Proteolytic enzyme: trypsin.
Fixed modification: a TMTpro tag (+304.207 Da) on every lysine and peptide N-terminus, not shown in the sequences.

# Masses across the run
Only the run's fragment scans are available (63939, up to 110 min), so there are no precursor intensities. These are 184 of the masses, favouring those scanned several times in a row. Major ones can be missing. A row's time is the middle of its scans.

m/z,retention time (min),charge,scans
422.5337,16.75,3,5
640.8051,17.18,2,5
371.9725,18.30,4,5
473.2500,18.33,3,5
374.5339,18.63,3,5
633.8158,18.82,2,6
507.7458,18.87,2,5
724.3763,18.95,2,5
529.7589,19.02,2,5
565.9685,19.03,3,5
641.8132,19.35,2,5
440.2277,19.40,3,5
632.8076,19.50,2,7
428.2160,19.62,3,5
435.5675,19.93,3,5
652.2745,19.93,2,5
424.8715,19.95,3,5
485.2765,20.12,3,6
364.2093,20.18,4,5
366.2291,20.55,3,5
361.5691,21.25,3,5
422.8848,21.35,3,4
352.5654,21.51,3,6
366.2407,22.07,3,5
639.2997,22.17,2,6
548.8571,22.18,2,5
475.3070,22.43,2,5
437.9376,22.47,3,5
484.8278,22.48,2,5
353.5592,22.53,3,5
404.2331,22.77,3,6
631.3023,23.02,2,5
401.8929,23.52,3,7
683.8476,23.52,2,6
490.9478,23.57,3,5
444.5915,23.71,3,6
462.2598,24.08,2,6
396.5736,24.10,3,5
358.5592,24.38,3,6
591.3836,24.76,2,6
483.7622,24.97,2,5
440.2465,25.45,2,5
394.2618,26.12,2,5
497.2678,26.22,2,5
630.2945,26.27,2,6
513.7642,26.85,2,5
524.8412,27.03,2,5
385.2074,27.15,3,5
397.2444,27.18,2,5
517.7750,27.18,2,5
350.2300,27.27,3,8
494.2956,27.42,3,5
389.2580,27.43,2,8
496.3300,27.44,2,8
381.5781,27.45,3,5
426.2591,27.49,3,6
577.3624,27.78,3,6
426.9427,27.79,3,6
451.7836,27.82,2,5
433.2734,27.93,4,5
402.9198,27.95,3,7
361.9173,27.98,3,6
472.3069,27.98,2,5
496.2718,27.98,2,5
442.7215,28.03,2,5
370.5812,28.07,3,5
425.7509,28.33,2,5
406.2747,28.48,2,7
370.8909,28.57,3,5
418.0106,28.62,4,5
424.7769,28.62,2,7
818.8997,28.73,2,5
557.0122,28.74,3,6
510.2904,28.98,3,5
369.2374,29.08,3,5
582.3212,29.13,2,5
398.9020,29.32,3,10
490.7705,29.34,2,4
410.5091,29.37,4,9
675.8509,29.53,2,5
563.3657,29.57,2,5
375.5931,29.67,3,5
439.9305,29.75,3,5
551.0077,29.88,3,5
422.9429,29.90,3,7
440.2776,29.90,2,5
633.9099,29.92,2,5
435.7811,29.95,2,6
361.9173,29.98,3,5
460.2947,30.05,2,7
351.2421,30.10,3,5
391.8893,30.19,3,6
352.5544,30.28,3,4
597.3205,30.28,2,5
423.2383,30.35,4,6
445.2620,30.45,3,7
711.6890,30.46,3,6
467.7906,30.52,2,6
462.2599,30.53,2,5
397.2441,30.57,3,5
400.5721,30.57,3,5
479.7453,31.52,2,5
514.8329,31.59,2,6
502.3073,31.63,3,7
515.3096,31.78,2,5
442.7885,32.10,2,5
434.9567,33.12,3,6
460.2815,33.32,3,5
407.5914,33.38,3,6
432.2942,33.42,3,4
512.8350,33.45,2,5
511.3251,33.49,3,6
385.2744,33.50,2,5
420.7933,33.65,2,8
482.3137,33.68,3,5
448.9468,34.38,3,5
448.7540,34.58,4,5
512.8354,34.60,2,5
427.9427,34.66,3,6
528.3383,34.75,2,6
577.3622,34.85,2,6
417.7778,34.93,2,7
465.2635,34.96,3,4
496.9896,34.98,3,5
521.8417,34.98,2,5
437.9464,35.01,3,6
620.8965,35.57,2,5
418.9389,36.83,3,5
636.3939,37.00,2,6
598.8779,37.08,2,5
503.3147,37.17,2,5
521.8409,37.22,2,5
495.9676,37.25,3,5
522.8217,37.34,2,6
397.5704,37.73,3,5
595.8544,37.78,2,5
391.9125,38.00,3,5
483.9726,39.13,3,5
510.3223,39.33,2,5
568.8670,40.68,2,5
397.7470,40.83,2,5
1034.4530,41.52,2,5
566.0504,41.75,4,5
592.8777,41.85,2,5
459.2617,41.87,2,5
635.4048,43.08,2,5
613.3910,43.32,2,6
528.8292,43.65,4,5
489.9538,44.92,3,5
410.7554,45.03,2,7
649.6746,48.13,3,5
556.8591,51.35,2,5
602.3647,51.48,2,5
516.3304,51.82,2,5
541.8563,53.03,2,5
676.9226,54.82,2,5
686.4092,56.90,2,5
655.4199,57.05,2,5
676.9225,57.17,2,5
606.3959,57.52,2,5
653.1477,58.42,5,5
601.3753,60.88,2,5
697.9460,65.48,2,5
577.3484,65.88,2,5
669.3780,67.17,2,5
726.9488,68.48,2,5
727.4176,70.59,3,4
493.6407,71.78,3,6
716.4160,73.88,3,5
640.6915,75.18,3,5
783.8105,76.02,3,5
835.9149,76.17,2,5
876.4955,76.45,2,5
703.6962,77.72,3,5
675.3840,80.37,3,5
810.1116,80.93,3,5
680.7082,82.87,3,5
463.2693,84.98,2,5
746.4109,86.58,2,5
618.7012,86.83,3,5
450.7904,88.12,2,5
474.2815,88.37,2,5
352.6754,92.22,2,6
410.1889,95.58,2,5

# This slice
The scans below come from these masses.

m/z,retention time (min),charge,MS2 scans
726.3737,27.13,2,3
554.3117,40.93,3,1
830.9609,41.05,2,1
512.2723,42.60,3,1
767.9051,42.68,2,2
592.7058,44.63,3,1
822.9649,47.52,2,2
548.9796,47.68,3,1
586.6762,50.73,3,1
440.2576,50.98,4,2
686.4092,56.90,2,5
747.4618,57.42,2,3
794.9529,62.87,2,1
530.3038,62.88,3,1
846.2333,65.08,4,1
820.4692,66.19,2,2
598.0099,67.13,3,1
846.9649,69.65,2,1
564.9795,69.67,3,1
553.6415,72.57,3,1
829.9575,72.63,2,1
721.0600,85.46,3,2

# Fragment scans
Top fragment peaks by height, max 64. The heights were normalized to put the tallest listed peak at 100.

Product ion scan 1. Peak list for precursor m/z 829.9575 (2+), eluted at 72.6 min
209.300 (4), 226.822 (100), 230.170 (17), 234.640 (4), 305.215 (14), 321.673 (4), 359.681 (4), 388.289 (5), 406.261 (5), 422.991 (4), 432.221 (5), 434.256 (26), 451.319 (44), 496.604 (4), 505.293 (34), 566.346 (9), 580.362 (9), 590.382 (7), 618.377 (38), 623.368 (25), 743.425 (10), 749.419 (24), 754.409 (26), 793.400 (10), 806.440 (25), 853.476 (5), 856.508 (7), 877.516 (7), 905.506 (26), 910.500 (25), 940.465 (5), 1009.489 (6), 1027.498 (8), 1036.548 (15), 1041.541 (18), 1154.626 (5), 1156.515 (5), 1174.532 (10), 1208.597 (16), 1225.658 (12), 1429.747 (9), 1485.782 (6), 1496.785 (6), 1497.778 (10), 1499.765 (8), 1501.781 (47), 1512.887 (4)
Possible sequences:
1. EALMGVMGDK: 0.99
Ions assigned:
451.319 y1
566.346 y2
623.368 y3
754.409 y4
853.476 y5
910.500 y6
1041.541 y7
1154.626 y8
1225.658 y9
434.256 b1
505.293 b2
618.377 b3
749.419 b4
806.440 b5
905.506 b6
1036.548 b7
1208.597 b9
406.261 a1
590.382 a3
877.516 a6
305.215 tag ion
Probably co-isolated: QSTGDFSM(+15.99)PASGFLYEK (3+, m/z 830.42): y2 580.362, y3 743.425, b5 793.400, y4 856.508, b6 940.465, b7 1027.498, b8 1174.532

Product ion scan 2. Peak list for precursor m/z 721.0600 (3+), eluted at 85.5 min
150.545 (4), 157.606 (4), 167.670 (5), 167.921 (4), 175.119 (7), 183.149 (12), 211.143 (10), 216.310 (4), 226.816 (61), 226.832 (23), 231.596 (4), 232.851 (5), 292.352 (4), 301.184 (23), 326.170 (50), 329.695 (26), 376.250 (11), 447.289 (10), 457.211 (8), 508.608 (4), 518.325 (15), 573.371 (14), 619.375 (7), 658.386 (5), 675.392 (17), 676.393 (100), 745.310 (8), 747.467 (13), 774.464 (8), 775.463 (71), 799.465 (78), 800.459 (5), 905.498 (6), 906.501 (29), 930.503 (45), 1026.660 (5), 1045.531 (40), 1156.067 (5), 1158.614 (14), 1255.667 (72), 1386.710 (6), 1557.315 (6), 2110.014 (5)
Possible sequences:
1. AAATGVMPLDMPESVLVR: 0.99
Ions assigned:
175.119 y1
573.371 y5
799.465 y7
930.503 y8
1045.531 y9
1158.614 y10
1255.667 y11
1386.710 y12
376.250 b1
447.289 b2
518.325 b3
619.375 b4
676.393 b5
775.463 b6
906.501 b7
658.386 b5-H2O
747.467 a6
183.149 int(PL-CO)
211.143 int(PL)
326.170 int(PLD)
457.211 int(MPLD)

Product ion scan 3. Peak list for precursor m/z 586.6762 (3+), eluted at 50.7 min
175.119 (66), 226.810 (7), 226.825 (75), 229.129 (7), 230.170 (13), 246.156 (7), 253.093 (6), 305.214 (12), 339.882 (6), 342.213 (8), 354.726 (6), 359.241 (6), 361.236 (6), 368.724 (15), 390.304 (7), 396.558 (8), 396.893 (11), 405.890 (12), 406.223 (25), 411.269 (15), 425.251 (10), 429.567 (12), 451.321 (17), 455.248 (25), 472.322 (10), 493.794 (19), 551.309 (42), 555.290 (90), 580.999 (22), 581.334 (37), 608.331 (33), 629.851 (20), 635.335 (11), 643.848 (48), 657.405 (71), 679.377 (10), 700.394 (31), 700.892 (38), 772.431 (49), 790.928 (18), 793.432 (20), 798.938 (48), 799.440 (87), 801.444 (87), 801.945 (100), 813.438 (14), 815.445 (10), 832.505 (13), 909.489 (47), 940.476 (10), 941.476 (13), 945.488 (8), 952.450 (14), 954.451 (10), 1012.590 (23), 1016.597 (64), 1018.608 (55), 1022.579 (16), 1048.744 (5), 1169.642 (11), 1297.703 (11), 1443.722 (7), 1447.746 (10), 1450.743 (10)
Possible sequences:
1. RQFIHDNALLAR: 0.99
Ions assigned:
175.119 y1
246.156 y2
359.241 y3
472.322 y4
657.405 y6
772.431 y7
909.489 y8
455.248 y8²⁺
1022.579 y9
1169.642 y10
1297.703 y11
368.724 b3²⁺
493.794 b5²⁺
551.309 b6²⁺
608.331 b7²⁺
643.848 b8²⁺
700.394 b9²⁺
229.129 y2-NH3
342.213 y3-NH3
832.505 b4-NH3
635.335 b8-NH3²⁺
580.999 precursor-NH3³⁺
305.214 tag ion
581.334 precursor-NH3³⁺ iso1
700.892 b9²⁺ iso1

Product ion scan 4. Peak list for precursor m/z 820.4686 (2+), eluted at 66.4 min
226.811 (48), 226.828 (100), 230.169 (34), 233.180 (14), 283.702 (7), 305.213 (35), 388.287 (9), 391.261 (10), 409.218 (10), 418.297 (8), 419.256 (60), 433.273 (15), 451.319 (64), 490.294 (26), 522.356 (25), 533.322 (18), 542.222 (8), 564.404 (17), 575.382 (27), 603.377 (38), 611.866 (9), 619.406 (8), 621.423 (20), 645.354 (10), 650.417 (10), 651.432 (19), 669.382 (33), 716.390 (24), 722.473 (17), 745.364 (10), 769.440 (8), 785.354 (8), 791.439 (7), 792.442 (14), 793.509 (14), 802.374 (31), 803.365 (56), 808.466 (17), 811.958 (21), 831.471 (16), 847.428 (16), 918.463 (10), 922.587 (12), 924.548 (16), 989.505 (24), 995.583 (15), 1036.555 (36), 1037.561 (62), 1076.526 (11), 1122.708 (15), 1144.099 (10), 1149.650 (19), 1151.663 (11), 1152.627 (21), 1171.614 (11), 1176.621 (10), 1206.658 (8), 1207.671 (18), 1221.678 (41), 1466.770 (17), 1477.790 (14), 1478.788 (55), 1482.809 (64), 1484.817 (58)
Possible sequences:
1. NPEAMAASLK: 0.99
Ions assigned:
451.319 y1
564.404 y2
651.432 y3
722.473 y4
793.509 y5
924.548 y6
995.583 y7
1221.678 y9
419.256 b1
645.354 b3
716.390 b4
847.428 b5
918.463 b6
989.505 b7
1076.526 b8
1171.614 b9-H2O
391.261 a1
811.958 precursor-NH3²⁺
305.213 tag ion
Probably co-isolated: QGIPMPPAPGITR (2+, m/z 819.97): b2 490.294, b3 603.377, y8 808.466, b5 831.471, y10 1036.555, y12 1206.658

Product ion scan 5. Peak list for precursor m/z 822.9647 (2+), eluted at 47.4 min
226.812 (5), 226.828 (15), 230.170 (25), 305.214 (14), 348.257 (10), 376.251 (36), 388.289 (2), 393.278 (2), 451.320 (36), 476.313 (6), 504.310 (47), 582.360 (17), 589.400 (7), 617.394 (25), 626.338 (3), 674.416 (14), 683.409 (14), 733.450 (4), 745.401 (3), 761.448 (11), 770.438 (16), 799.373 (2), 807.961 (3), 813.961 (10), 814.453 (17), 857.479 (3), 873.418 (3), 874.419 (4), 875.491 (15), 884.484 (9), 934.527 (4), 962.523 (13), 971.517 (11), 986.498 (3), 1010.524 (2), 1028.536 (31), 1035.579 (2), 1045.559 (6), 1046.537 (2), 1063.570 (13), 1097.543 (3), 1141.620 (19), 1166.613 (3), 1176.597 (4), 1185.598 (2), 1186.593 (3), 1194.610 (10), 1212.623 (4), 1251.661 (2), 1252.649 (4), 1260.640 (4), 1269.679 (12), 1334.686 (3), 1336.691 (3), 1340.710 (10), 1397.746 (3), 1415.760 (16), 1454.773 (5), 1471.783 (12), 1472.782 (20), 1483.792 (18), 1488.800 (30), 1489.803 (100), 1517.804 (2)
Possible sequences:
1. AQLGSNSTMK: 0.99
Ions assigned:
451.320 y1
582.360 y2
683.409 y3
770.438 y4
884.484 y5
971.517 y6
1028.536 y7
1141.620 y8
1269.679 y9
376.251 b1
504.310 b2
617.394 b3
674.416 b4
761.448 b5
875.491 b6
962.523 b7
1063.570 b8
1194.610 b9
1010.524 y7-H2O
1251.661 y9-H2O
1252.649 y9-NH3
626.338 y9-H2O²⁺
857.479 b6-H2O
1045.559 b8-H2O
1046.537 b8-NH3
1176.597 b9-H2O
348.257 a1
476.313 a2
589.400 a3
733.450 a5
934.527 a7
1035.579 a8
1166.613 a9
813.961 precursor-H2O²⁺
814.453 precursor-NH3²⁺
305.214 tag ion

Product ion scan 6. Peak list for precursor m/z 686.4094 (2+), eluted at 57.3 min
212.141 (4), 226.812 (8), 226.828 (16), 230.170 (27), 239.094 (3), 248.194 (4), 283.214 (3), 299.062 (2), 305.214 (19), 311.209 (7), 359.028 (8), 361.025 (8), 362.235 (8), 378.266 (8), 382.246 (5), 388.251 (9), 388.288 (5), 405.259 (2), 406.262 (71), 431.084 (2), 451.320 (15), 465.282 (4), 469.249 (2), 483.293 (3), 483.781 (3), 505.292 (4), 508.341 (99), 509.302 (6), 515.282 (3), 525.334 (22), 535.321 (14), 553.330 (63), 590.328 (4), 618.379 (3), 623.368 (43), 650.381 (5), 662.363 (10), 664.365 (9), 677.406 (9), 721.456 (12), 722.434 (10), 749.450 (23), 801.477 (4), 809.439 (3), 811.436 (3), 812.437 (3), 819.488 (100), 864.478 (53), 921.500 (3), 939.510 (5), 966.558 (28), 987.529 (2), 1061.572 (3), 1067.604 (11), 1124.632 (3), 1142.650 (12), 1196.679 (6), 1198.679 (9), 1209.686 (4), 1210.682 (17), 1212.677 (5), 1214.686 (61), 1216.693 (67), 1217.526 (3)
Possible sequences:
1. TFPVN(+0.98)GK: 0.99
Ions assigned:
451.320 y1
508.341 y2
623.368 y3
722.434 y4
819.488 y5
966.558 y6
483.781 y6²⁺
406.262 b1
553.330 b2
650.381 b3
749.450 b4
864.478 b5
921.500 b6
535.321 b2-H2O
378.266 a1
525.334 a2
721.456 a4
677.406 precursor-H2O²⁺
305.214 tag ion

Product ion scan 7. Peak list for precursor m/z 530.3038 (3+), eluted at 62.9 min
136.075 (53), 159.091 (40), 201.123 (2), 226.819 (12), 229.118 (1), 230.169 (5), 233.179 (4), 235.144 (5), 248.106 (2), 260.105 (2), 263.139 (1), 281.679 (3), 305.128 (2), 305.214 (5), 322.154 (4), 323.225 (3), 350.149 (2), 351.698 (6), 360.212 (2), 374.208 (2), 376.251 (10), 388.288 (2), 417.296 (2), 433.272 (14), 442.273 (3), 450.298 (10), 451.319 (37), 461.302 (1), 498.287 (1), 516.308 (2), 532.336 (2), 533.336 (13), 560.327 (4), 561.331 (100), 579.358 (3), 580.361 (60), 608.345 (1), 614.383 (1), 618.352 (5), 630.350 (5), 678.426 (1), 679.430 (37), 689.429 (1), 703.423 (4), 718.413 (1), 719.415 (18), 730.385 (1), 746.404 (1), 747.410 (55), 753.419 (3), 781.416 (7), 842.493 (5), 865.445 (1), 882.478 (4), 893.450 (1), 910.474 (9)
Possible sequences:
1. AGQWYVEK: 0.99
Ions assigned:
451.319 y1
580.361 y2
679.430 y3
842.493 y4
376.251 b1
433.272 b2
561.331 b3
747.410 b4
910.474 b5
281.679 y2-H2O²⁺
730.385 b4-NH3
893.450 b5-NH3
533.336 a3
719.415 a4
882.478 a5
201.123 int(VE-CO)
229.118 int(VE)
235.144 int(YV-CO)
263.139 int(YV)
322.154 int(WY-CO)
350.149 int(WY)
136.075 Y immonium
159.091 W immonium
305.214 tag ion

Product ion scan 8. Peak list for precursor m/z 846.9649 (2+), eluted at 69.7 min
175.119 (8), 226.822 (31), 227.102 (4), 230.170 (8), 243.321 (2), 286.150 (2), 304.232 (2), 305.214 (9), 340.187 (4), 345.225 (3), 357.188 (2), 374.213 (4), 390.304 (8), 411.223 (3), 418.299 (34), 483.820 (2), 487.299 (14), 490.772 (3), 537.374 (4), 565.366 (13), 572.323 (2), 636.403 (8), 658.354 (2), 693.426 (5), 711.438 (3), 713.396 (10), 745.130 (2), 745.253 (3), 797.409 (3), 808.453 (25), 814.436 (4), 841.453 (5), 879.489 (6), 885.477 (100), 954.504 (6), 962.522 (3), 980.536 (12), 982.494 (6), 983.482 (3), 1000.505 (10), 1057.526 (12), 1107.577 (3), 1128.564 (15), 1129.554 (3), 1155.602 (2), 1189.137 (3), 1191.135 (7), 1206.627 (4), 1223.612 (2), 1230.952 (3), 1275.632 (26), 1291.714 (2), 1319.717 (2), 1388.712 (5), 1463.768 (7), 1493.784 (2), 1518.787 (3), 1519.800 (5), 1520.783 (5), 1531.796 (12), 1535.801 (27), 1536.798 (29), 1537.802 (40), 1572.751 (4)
Possible sequences:
1. LFAGN(+0.98)ATPELAQR: 0.99
Ions assigned:
175.119 y1
374.213 y3
487.299 y4
713.396 y6
814.436 y7
885.477 y8
1000.505 y9
1057.526 y10
1128.564 y11
1275.632 y12
418.299 b1
565.366 b2
636.403 b3
693.426 b4
808.453 b5
879.489 b6
980.536 b7
1206.627 b9
1319.717 b10
286.150 y2-NH3
357.188 y3-NH3
797.409 y7-NH3
982.494 y9-H2O
983.482 y9-NH3
962.522 b7-H2O
390.304 a1
537.374 a2
1291.714 a10
227.102 int(PE)
340.187 int(PEL)
411.223 int(PELA)
305.214 tag ion

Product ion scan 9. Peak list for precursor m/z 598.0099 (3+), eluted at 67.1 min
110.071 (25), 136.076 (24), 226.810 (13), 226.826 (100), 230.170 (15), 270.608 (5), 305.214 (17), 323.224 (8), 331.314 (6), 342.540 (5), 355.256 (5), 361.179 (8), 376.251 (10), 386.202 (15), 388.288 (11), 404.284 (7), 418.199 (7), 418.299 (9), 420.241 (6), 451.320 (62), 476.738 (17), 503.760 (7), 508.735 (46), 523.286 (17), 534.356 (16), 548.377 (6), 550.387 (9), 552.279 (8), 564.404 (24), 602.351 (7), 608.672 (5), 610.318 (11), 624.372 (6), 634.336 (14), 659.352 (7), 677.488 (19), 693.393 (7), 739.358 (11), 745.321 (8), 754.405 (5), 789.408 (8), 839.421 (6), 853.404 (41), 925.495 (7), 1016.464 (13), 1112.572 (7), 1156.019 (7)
Possible sequences:
1. AM(+15.99)SENYVLLK: 0.99
Ions assigned:
451.320 y1
564.404 y2
677.488 y3
376.251 b1
523.286 b2
610.318 b3
739.358 b4
853.404 b5
1016.464 b6
789.408 b5-CH4SO
136.076 Y immonium
305.214 tag ion

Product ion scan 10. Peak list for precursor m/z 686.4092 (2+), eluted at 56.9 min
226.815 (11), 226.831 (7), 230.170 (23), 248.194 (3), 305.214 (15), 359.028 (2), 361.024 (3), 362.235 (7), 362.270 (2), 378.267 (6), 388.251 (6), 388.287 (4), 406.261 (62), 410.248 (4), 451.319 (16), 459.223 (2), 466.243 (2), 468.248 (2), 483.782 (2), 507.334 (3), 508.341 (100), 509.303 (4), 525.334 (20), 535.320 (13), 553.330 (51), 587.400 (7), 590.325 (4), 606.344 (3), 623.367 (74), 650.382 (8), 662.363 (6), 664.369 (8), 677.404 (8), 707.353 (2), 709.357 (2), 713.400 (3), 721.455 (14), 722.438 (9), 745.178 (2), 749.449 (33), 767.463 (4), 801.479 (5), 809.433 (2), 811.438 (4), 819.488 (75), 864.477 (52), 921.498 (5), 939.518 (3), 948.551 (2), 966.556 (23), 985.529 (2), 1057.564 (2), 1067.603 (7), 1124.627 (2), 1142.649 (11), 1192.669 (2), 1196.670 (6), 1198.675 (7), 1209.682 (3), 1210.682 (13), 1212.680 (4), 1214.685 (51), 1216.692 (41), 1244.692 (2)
Same precursor as scan 6 and at about the same time. The peaks in common include scan 6's b6, y1, y2, y3, y4, y5, y6 and y6²⁺.
Possible sequences:
1. TFPVN(+0.98)GK: 0.99
Ions assigned:
451.319 y1
508.341 y2
623.367 y3
722.438 y4
819.488 y5
410.248 y5²⁺
966.556 y6
483.782 y6²⁺
406.261 b1
553.330 b2
650.382 b3
749.449 b4
864.477 b5
921.498 b6
606.344 y3-NH3
535.320 b2-H2O
378.267 a1
525.334 a2
721.455 a4
677.404 precursor-H2O²⁺
459.223 int(FPVN(+0.98))
305.214 tag ion

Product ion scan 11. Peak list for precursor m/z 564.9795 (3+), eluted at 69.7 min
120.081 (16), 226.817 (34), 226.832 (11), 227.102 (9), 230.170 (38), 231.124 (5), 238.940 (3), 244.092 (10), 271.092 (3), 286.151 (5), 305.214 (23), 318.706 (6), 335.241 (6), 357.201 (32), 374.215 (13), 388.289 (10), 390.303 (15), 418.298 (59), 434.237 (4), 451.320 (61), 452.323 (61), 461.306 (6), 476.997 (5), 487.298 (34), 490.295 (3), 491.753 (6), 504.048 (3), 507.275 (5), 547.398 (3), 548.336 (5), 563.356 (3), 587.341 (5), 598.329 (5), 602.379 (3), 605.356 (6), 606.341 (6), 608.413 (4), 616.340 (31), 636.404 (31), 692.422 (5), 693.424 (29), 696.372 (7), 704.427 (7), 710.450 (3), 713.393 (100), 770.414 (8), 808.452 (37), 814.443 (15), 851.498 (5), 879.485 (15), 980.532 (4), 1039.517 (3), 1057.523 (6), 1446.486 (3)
The same neutral mass as scan 8, in a different charge state and at about the same time. Shared peaks include scan 8's b5, b6, b7, y3, y4, y6, y7 and y10.
Possible sequences:
1. LFAGN(+0.98)ATPELAQR: 0.99
Ions assigned:
374.215 y3
487.298 y4
616.340 y5
713.393 y6
357.201 y6²⁺
814.443 y7
1057.523 y10
418.298 b1
636.404 b3
693.424 b4
808.452 b5
879.485 b6
980.532 b7
286.151 y2-NH3
598.329 y5-H2O
696.372 y6-NH3
434.237 y8-H2O²⁺
491.753 y9-H2O²⁺
1039.517 y10-H2O
390.303 a1
608.413 a3
851.498 a6
227.102 int(PE)
244.092 int(AGN(+0.98))
120.081 F immonium
305.214 tag ion

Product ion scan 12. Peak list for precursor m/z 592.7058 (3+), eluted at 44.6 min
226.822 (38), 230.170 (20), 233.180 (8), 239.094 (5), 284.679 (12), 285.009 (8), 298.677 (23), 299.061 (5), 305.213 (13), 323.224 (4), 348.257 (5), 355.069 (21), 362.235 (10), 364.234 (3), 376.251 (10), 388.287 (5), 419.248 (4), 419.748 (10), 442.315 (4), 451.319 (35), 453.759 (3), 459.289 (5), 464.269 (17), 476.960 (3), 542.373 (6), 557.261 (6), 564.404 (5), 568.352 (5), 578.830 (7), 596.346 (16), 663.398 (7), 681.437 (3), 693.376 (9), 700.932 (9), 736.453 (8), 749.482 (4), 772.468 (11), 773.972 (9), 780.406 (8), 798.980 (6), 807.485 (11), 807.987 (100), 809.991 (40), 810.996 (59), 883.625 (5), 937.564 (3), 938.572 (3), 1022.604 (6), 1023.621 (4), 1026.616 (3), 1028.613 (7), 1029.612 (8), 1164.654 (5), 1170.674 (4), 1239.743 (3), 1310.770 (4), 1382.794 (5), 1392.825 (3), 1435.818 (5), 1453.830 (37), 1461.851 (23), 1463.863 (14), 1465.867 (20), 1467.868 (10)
Possible sequences:
1. ASTESIKK: 0.90
Ions assigned:
451.319 y1
883.625 y2
442.315 y2²⁺
542.373 y4²⁺
700.932 y7²⁺
376.251 b1
693.376 b4
780.406 b5
663.398 b7²⁺
348.257 a1
305.213 tag ion

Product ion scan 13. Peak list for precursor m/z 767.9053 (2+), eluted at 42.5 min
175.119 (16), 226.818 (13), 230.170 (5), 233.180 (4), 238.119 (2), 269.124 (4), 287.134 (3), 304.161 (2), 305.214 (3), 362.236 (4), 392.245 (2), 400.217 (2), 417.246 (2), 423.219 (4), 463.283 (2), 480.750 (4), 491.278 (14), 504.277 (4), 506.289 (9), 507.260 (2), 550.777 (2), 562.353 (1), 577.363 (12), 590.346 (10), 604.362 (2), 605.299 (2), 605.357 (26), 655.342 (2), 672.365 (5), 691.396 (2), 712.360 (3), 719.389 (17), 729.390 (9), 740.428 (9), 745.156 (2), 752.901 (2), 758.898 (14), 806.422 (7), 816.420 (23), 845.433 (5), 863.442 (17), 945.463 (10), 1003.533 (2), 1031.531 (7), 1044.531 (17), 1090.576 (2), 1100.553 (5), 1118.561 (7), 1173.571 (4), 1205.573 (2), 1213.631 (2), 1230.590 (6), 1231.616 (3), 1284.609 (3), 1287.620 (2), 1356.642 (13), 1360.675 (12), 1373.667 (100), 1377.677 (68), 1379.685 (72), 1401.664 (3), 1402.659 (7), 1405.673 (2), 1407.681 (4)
Possible sequences:
1. GEVESGPASIER: 0.99
Ions assigned:
175.119 y1
304.161 y2
417.246 y3
504.277 y4
672.365 y6
729.390 y7
816.420 y8
945.463 y9
1044.531 y10
1173.571 y11
362.236 b1
491.278 b2
590.346 b3
719.389 b4
806.422 b5
863.442 b6
1031.531 b8
1118.561 b9
287.134 y2-NH3
400.217 y3-NH3
655.342 y6-NH3
712.360 y7-NH3
845.433 b6-H2O
1100.553 b9-H2O
1213.631 b10-H2O
463.283 a2
562.353 a3
691.396 a4
1003.533 a8
1090.576 a9
758.898 precursor-H2O²⁺
305.214 tag ion

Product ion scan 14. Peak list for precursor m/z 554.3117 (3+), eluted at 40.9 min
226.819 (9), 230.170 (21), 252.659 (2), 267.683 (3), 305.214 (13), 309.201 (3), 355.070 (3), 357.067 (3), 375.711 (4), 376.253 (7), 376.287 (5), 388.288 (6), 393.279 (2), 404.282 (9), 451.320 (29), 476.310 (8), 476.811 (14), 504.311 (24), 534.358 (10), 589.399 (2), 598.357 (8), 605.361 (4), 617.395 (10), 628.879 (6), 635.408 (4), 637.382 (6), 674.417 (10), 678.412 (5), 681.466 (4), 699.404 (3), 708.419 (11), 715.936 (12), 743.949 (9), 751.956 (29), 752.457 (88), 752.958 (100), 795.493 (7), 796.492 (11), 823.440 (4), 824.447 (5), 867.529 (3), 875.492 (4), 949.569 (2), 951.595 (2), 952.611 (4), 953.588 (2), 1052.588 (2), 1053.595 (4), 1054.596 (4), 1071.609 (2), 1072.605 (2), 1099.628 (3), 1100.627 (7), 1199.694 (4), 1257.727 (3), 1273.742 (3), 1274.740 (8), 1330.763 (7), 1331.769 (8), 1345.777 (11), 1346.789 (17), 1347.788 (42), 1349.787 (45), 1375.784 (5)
Compared with scan 5, the neutral mass is about 16.00 Da heavier. Shared peaks include scan 5's b1, b2, b3, b4, b6 and y1. Moved by the same mass: that scan's y2 to 598.357, y3 to 699.404.
Possible sequences:
1. AQLGSNSTM(+15.99)K: 0.90
Ions assigned:
451.320 y1
598.357 y2
699.404 y3
376.253 b1
504.311 b2
617.395 b3
674.417 b4
875.492 b6
534.358 y2-CH4SO
635.408 y3-CH4SO
589.399 a3
305.214 tag ion

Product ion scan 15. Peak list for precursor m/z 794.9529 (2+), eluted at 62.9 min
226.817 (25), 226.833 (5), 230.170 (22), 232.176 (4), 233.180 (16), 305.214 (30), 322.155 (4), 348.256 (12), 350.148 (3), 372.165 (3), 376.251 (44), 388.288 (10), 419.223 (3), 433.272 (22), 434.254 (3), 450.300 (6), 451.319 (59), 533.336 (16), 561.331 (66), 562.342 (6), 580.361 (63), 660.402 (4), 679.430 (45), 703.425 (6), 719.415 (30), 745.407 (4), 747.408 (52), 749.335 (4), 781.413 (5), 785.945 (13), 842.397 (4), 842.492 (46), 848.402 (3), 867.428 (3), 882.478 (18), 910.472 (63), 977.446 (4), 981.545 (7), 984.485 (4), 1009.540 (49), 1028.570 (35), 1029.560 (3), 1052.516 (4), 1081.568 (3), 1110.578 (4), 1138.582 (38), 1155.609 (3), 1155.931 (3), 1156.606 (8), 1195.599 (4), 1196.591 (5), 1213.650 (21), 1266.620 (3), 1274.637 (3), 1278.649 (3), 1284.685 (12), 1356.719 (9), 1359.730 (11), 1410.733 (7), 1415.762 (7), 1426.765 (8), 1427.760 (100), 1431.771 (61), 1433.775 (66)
Same neutral mass as scan 7, at another charge and at about the same time. The peaks in common include that scan's b2, b3, b4, b5, y1, y2, y3 and y4.
Possible sequences:
1. AGQWYVEK: 0.99
Ions assigned:
451.319 y1
580.361 y2
679.430 y3
842.492 y4
1028.570 y5
1213.650 y7
376.251 b1
433.272 b2
561.331 b3
747.408 b4
910.472 b5
1009.540 b6
1138.582 b7
348.256 a1
533.336 a3
719.415 a4
882.478 a5
981.545 a6
785.945 precursor-H2O²⁺
322.155 int(WY-CO)
350.148 int(WY)
372.165 int(GQW)
305.214 tag ion

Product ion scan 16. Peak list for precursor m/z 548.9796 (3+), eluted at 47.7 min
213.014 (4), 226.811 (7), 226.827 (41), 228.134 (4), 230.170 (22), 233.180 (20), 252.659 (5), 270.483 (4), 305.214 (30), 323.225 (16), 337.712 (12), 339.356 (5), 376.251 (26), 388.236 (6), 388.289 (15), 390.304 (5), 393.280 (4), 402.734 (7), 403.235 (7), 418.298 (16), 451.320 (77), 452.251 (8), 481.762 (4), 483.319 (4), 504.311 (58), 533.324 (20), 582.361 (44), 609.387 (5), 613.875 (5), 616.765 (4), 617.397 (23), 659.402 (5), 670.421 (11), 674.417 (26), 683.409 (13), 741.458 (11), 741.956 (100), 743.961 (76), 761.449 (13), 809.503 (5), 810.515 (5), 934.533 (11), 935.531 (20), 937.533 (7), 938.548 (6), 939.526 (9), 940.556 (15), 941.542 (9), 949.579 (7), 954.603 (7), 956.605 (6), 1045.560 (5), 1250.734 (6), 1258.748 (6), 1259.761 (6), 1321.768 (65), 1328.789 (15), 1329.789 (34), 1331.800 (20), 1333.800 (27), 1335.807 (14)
The same neutral mass as scan 5, in a different charge state and at about the same time. Recurring here: scan 5's b1, b2, b3, b4, b5, y1, y2 and y3.
Possible sequences:
1. AQLGSNSTMK: 0.99
Ions assigned:
451.320 y1
582.361 y2
683.409 y3
376.251 b1
504.311 b2
617.397 b3
674.417 b4
761.449 b5
1045.560 b8-H2O
305.214 tag ion

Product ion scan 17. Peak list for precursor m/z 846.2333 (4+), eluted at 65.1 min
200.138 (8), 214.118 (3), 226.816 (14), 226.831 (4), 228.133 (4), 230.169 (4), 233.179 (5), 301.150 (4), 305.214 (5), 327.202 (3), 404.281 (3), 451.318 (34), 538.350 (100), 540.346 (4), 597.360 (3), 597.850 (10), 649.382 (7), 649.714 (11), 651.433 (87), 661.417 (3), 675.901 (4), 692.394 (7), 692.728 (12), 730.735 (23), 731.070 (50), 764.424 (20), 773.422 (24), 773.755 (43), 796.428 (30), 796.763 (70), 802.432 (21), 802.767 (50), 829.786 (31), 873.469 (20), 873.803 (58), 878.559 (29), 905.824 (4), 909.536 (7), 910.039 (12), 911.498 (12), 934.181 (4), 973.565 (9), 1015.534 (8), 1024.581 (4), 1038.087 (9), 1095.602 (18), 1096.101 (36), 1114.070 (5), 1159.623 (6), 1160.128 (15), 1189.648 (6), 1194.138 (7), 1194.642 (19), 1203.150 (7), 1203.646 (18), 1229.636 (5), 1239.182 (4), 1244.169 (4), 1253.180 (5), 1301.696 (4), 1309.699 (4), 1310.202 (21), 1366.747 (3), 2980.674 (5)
Possible sequences:
1. VKNEDRLPASVQEDQSVNILSK: 0.99
Ions assigned:
451.318 y1
538.350 y2
651.433 y3
878.559 y5
911.498 y14²⁺
404.281 b1
597.850 b5²⁺
675.901 b6²⁺
909.536 b11²⁺
973.565 b12²⁺
649.382 b12³⁺
1038.087 b13²⁺
692.394 b13³⁺
1095.602 b14²⁺
730.735 b14³⁺
1159.623 b15²⁺
773.422 b15³⁺
1203.150 b16²⁺
802.432 b16³⁺
1309.699 b18²⁺
873.469 b18³⁺
1194.138 b16-H2O²⁺
1194.642 b16-NH3²⁺
1244.169 b17-NH3²⁺
200.138 int(VQ-CO)
214.118 int(VN)
228.133 int(VQ)
301.150 int(SVN)
327.202 int(VNI)
305.214 tag ion
649.714 b12³⁺ iso1
692.728 b13³⁺ iso1
731.070 b14³⁺ iso1
773.755 b15³⁺ iso1
802.767 b16³⁺ iso1
873.803 b18³⁺ iso1
910.039 b11²⁺ iso1
1096.101 b14²⁺ iso1
1160.128 b15²⁺ iso1
1203.646 b16²⁺ iso1

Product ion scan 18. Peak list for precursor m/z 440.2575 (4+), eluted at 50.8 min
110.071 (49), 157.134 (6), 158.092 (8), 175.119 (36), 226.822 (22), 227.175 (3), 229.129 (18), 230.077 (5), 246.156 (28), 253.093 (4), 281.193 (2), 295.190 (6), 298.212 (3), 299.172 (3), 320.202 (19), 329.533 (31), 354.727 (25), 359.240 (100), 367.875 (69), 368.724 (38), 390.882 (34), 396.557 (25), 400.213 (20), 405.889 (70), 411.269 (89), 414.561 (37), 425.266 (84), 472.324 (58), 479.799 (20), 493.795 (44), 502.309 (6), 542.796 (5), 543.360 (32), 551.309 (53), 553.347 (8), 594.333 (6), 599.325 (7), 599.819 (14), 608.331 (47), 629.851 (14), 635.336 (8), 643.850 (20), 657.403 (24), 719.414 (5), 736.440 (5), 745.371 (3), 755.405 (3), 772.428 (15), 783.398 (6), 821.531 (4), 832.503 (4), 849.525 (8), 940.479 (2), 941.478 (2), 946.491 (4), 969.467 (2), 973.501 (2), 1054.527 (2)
Same neutral mass as scan 3, at another charge and at about the same time. Recurring here: scan 3's b7²⁺, b8²⁺, y1, y2, y3, y4, y6 and y7.
Possible sequences:
1. RQFIHDNALLAR: 0.99
Ions assigned:
175.119 y1
246.156 y2
359.240 y3
472.324 y4
543.360 y5
657.403 y6
772.428 y7
295.190 b2²⁺
736.440 b3
368.724 b3²⁺
849.525 b4
425.266 b4²⁺
493.795 b5²⁺
329.533 b5³⁺
551.309 b6²⁺
367.875 b6³⁺
608.331 b7²⁺
405.889 b7³⁺
643.850 b8²⁺
158.092 y1-NH3
229.129 y2-NH3
755.405 y7-NH3
719.414 b3-NH3
832.503 b4-NH3
542.796 b6-NH3²⁺
599.325 b7-H2O²⁺
599.819 b7-NH3²⁺
635.336 b8-NH3²⁺
821.531 a4
227.175 int(LL)
230.077 int(DN)
253.093 int(HD)
298.212 int(ALL)
299.172 int(NAL)
110.071 H immonium

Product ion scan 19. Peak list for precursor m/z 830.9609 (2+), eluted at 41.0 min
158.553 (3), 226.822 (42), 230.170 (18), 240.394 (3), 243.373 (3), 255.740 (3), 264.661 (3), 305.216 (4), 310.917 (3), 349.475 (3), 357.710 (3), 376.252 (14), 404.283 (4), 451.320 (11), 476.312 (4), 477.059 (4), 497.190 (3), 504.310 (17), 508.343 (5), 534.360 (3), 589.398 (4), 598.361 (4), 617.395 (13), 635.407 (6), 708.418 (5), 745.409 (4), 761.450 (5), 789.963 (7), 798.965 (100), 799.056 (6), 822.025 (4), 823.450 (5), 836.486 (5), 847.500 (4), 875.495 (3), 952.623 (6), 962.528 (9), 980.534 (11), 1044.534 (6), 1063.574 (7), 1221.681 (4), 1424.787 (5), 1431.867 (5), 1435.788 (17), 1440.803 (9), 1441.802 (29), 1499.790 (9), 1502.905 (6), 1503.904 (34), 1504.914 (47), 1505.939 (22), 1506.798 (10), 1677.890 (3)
Same neutral mass as scan 14, at another charge and at about the same time. Recurring here: scan 14's b1, b2, b3, b6, y1 and y2.
Possible sequences:
1. AQLGSNSTM(+15.99)K: 0.99
Ions assigned:
451.320 y1
598.361 y2
1044.534 y7
376.252 b1
504.310 b2
617.395 b3
761.450 b5
875.495 b6
962.528 b7
1063.574 b8
534.360 y2-CH4SO
635.407 y3-CH4SO
836.486 y5-CH4SO
980.534 y7-CH4SO
1221.681 y9-CH4SO
476.312 a2
589.398 a3
847.500 a6
798.965 precursor-CH4SO²⁺
305.216 tag ion

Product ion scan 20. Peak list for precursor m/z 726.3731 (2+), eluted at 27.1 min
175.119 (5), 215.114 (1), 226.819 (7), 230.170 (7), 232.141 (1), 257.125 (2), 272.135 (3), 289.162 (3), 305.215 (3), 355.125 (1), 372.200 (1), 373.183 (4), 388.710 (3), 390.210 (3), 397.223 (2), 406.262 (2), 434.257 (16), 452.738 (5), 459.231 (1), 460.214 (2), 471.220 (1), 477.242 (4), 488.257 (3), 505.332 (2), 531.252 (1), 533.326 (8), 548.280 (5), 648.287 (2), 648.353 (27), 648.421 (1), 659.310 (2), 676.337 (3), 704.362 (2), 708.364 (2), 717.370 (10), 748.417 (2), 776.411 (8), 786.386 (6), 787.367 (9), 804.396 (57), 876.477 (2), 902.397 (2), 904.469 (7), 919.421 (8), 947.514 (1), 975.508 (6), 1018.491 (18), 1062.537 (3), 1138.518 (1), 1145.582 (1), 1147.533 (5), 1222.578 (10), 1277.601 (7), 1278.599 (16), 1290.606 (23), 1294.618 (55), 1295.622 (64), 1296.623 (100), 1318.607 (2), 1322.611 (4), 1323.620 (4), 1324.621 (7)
Possible sequences:
1. EVDQQASTGGR: 0.99
Ions assigned:
175.119 y1
232.141 y2
289.162 y3
390.210 y4
477.242 y5
548.280 y6
676.337 y7
804.396 y8
919.421 y9
460.214 y9²⁺
1018.491 y10
434.257 b1
533.326 b2
648.353 b3
776.411 b4
904.469 b5
975.508 b6
1062.537 b7
215.114 y2-NH3
272.135 y3-NH3
372.200 y4-H2O
373.183 y4-NH3
459.231 y5-H2O
531.252 y6-NH3
659.310 y7-NH3
786.386 y8-H2O
787.367 y8-NH3
902.397 y9-NH3
1145.582 b8-H2O
406.262 a1
505.332 a2
748.417 a4
876.477 a5
947.514 a6
717.370 precursor-H2O²⁺
257.125 int(QQ)
471.220 int(VDQQ)
305.215 tag ion

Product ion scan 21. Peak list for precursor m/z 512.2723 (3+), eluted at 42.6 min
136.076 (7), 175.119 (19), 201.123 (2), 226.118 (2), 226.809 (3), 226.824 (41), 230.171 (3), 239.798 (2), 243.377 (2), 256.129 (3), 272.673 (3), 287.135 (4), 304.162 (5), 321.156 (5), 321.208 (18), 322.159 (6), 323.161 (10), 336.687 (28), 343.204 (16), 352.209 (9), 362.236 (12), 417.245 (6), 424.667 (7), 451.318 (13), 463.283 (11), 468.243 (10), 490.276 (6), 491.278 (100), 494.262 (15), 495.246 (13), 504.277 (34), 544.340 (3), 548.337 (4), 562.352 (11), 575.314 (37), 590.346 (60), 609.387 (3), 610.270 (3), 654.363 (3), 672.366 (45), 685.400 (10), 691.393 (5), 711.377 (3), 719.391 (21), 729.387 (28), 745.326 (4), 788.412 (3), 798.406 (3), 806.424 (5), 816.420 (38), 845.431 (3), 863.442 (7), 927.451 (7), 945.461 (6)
The same neutral mass as scan 13, at another charge and at about the same time. Shared peaks include scan 13's y1, y2, y3, y4, y6, y7, y8 and y9.
Possible sequences:
1. GEVESGPASIER: 0.99
Ions assigned:
175.119 y1
304.162 y2
417.245 y3
504.277 y4
575.314 y5
672.366 y6
336.687 y6²⁺
729.387 y7
816.420 y8
945.461 y9
362.236 b1
491.278 b2
590.346 b3
719.391 b4
806.424 b5
863.442 b6
287.135 y2-NH3
711.377 y7-H2O
798.406 y8-H2O
927.451 y9-H2O
788.412 b5-H2O
845.431 b6-H2O
463.283 a2
562.352 a3
691.393 a4
201.123 int(SI)
226.118 int(GPA)
256.129 int(PAS)

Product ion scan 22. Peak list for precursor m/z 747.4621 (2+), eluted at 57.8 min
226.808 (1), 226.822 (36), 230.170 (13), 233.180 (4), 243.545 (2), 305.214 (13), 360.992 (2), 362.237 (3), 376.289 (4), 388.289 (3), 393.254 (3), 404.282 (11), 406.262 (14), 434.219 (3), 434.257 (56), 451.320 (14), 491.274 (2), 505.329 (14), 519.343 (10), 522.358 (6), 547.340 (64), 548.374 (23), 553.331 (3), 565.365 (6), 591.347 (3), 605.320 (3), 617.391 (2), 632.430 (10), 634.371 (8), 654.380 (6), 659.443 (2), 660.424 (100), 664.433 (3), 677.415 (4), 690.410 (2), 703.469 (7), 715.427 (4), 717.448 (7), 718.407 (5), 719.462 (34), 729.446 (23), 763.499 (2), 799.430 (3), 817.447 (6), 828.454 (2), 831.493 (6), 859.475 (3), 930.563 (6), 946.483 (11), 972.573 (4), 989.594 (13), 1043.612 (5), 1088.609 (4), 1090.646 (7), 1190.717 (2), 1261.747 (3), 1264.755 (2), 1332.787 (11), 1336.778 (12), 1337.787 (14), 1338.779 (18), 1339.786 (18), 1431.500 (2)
Possible sequences:
1. VTPEQLAK: 0.90
Ions assigned:
451.320 y1
522.358 y2
763.499 y4
989.594 y6
1090.646 y7
404.282 b1
505.329 b2
859.475 b5
972.573 b6
1043.612 b7
376.289 a1
831.493 a5
305.214 tag ion

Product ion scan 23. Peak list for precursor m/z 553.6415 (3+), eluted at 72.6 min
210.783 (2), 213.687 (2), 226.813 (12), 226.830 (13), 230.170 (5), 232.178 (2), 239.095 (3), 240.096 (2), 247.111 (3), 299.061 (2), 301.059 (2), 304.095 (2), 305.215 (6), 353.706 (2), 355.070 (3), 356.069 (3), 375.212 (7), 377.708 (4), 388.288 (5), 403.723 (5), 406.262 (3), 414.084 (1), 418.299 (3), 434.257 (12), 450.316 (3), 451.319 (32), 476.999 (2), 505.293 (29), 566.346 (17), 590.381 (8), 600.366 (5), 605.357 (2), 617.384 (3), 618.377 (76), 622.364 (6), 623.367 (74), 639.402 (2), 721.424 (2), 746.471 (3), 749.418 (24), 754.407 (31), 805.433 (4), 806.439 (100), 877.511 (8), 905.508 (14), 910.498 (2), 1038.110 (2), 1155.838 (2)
Same neutral mass as scan 1, at another charge and at about the same time. The peaks in common include that scan's b4, b5, b6, y1, y2, y3, y4 and y6.
Possible sequences:
1. EALMGVMGDK: 0.99
Ions assigned:
451.319 y1
566.346 y2
623.367 y3
754.407 y4
377.708 y4²⁺
910.498 y6
434.257 b1
505.293 b2
618.377 b3
749.418 b4
806.439 b5
905.508 b6
605.357 y3-H2O
600.366 b3-H2O
406.262 a1
590.381 a3
721.424 a4
877.511 a6
304.095 int(MGD)
305.215 tag ion

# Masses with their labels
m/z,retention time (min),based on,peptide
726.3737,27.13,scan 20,EVDQQASTGGR
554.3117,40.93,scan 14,AQLGSNSTM(+15.99)K
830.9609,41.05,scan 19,AQLGSNSTM(+15.99)K
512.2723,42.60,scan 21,GEVESGPASIER
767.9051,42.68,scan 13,GEVESGPASIER
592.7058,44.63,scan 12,ASTESIKK
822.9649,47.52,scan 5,AQLGSNSTMK
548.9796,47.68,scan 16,AQLGSNSTMK
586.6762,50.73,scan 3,RQFIHDNALLAR
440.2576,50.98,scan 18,RQFIHDNALLAR
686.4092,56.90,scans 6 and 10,TFPVN(+0.98)GK
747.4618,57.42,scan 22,VTPEQLAK
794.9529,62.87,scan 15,AGQWYVEK
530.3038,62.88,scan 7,AGQWYVEK
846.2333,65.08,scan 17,VKNEDRLPASVQEDQSVNILSK
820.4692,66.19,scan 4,NPEAMAASLK
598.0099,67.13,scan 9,AM(+15.99)SENYVLLK
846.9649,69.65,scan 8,LFAGN(+0.98)ATPELAQR
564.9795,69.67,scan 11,LFAGN(+0.98)ATPELAQR
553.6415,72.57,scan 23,EALMGVMGDK
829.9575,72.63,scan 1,EALMGVMGDK
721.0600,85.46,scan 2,AAATGVMPLDMPESVLVR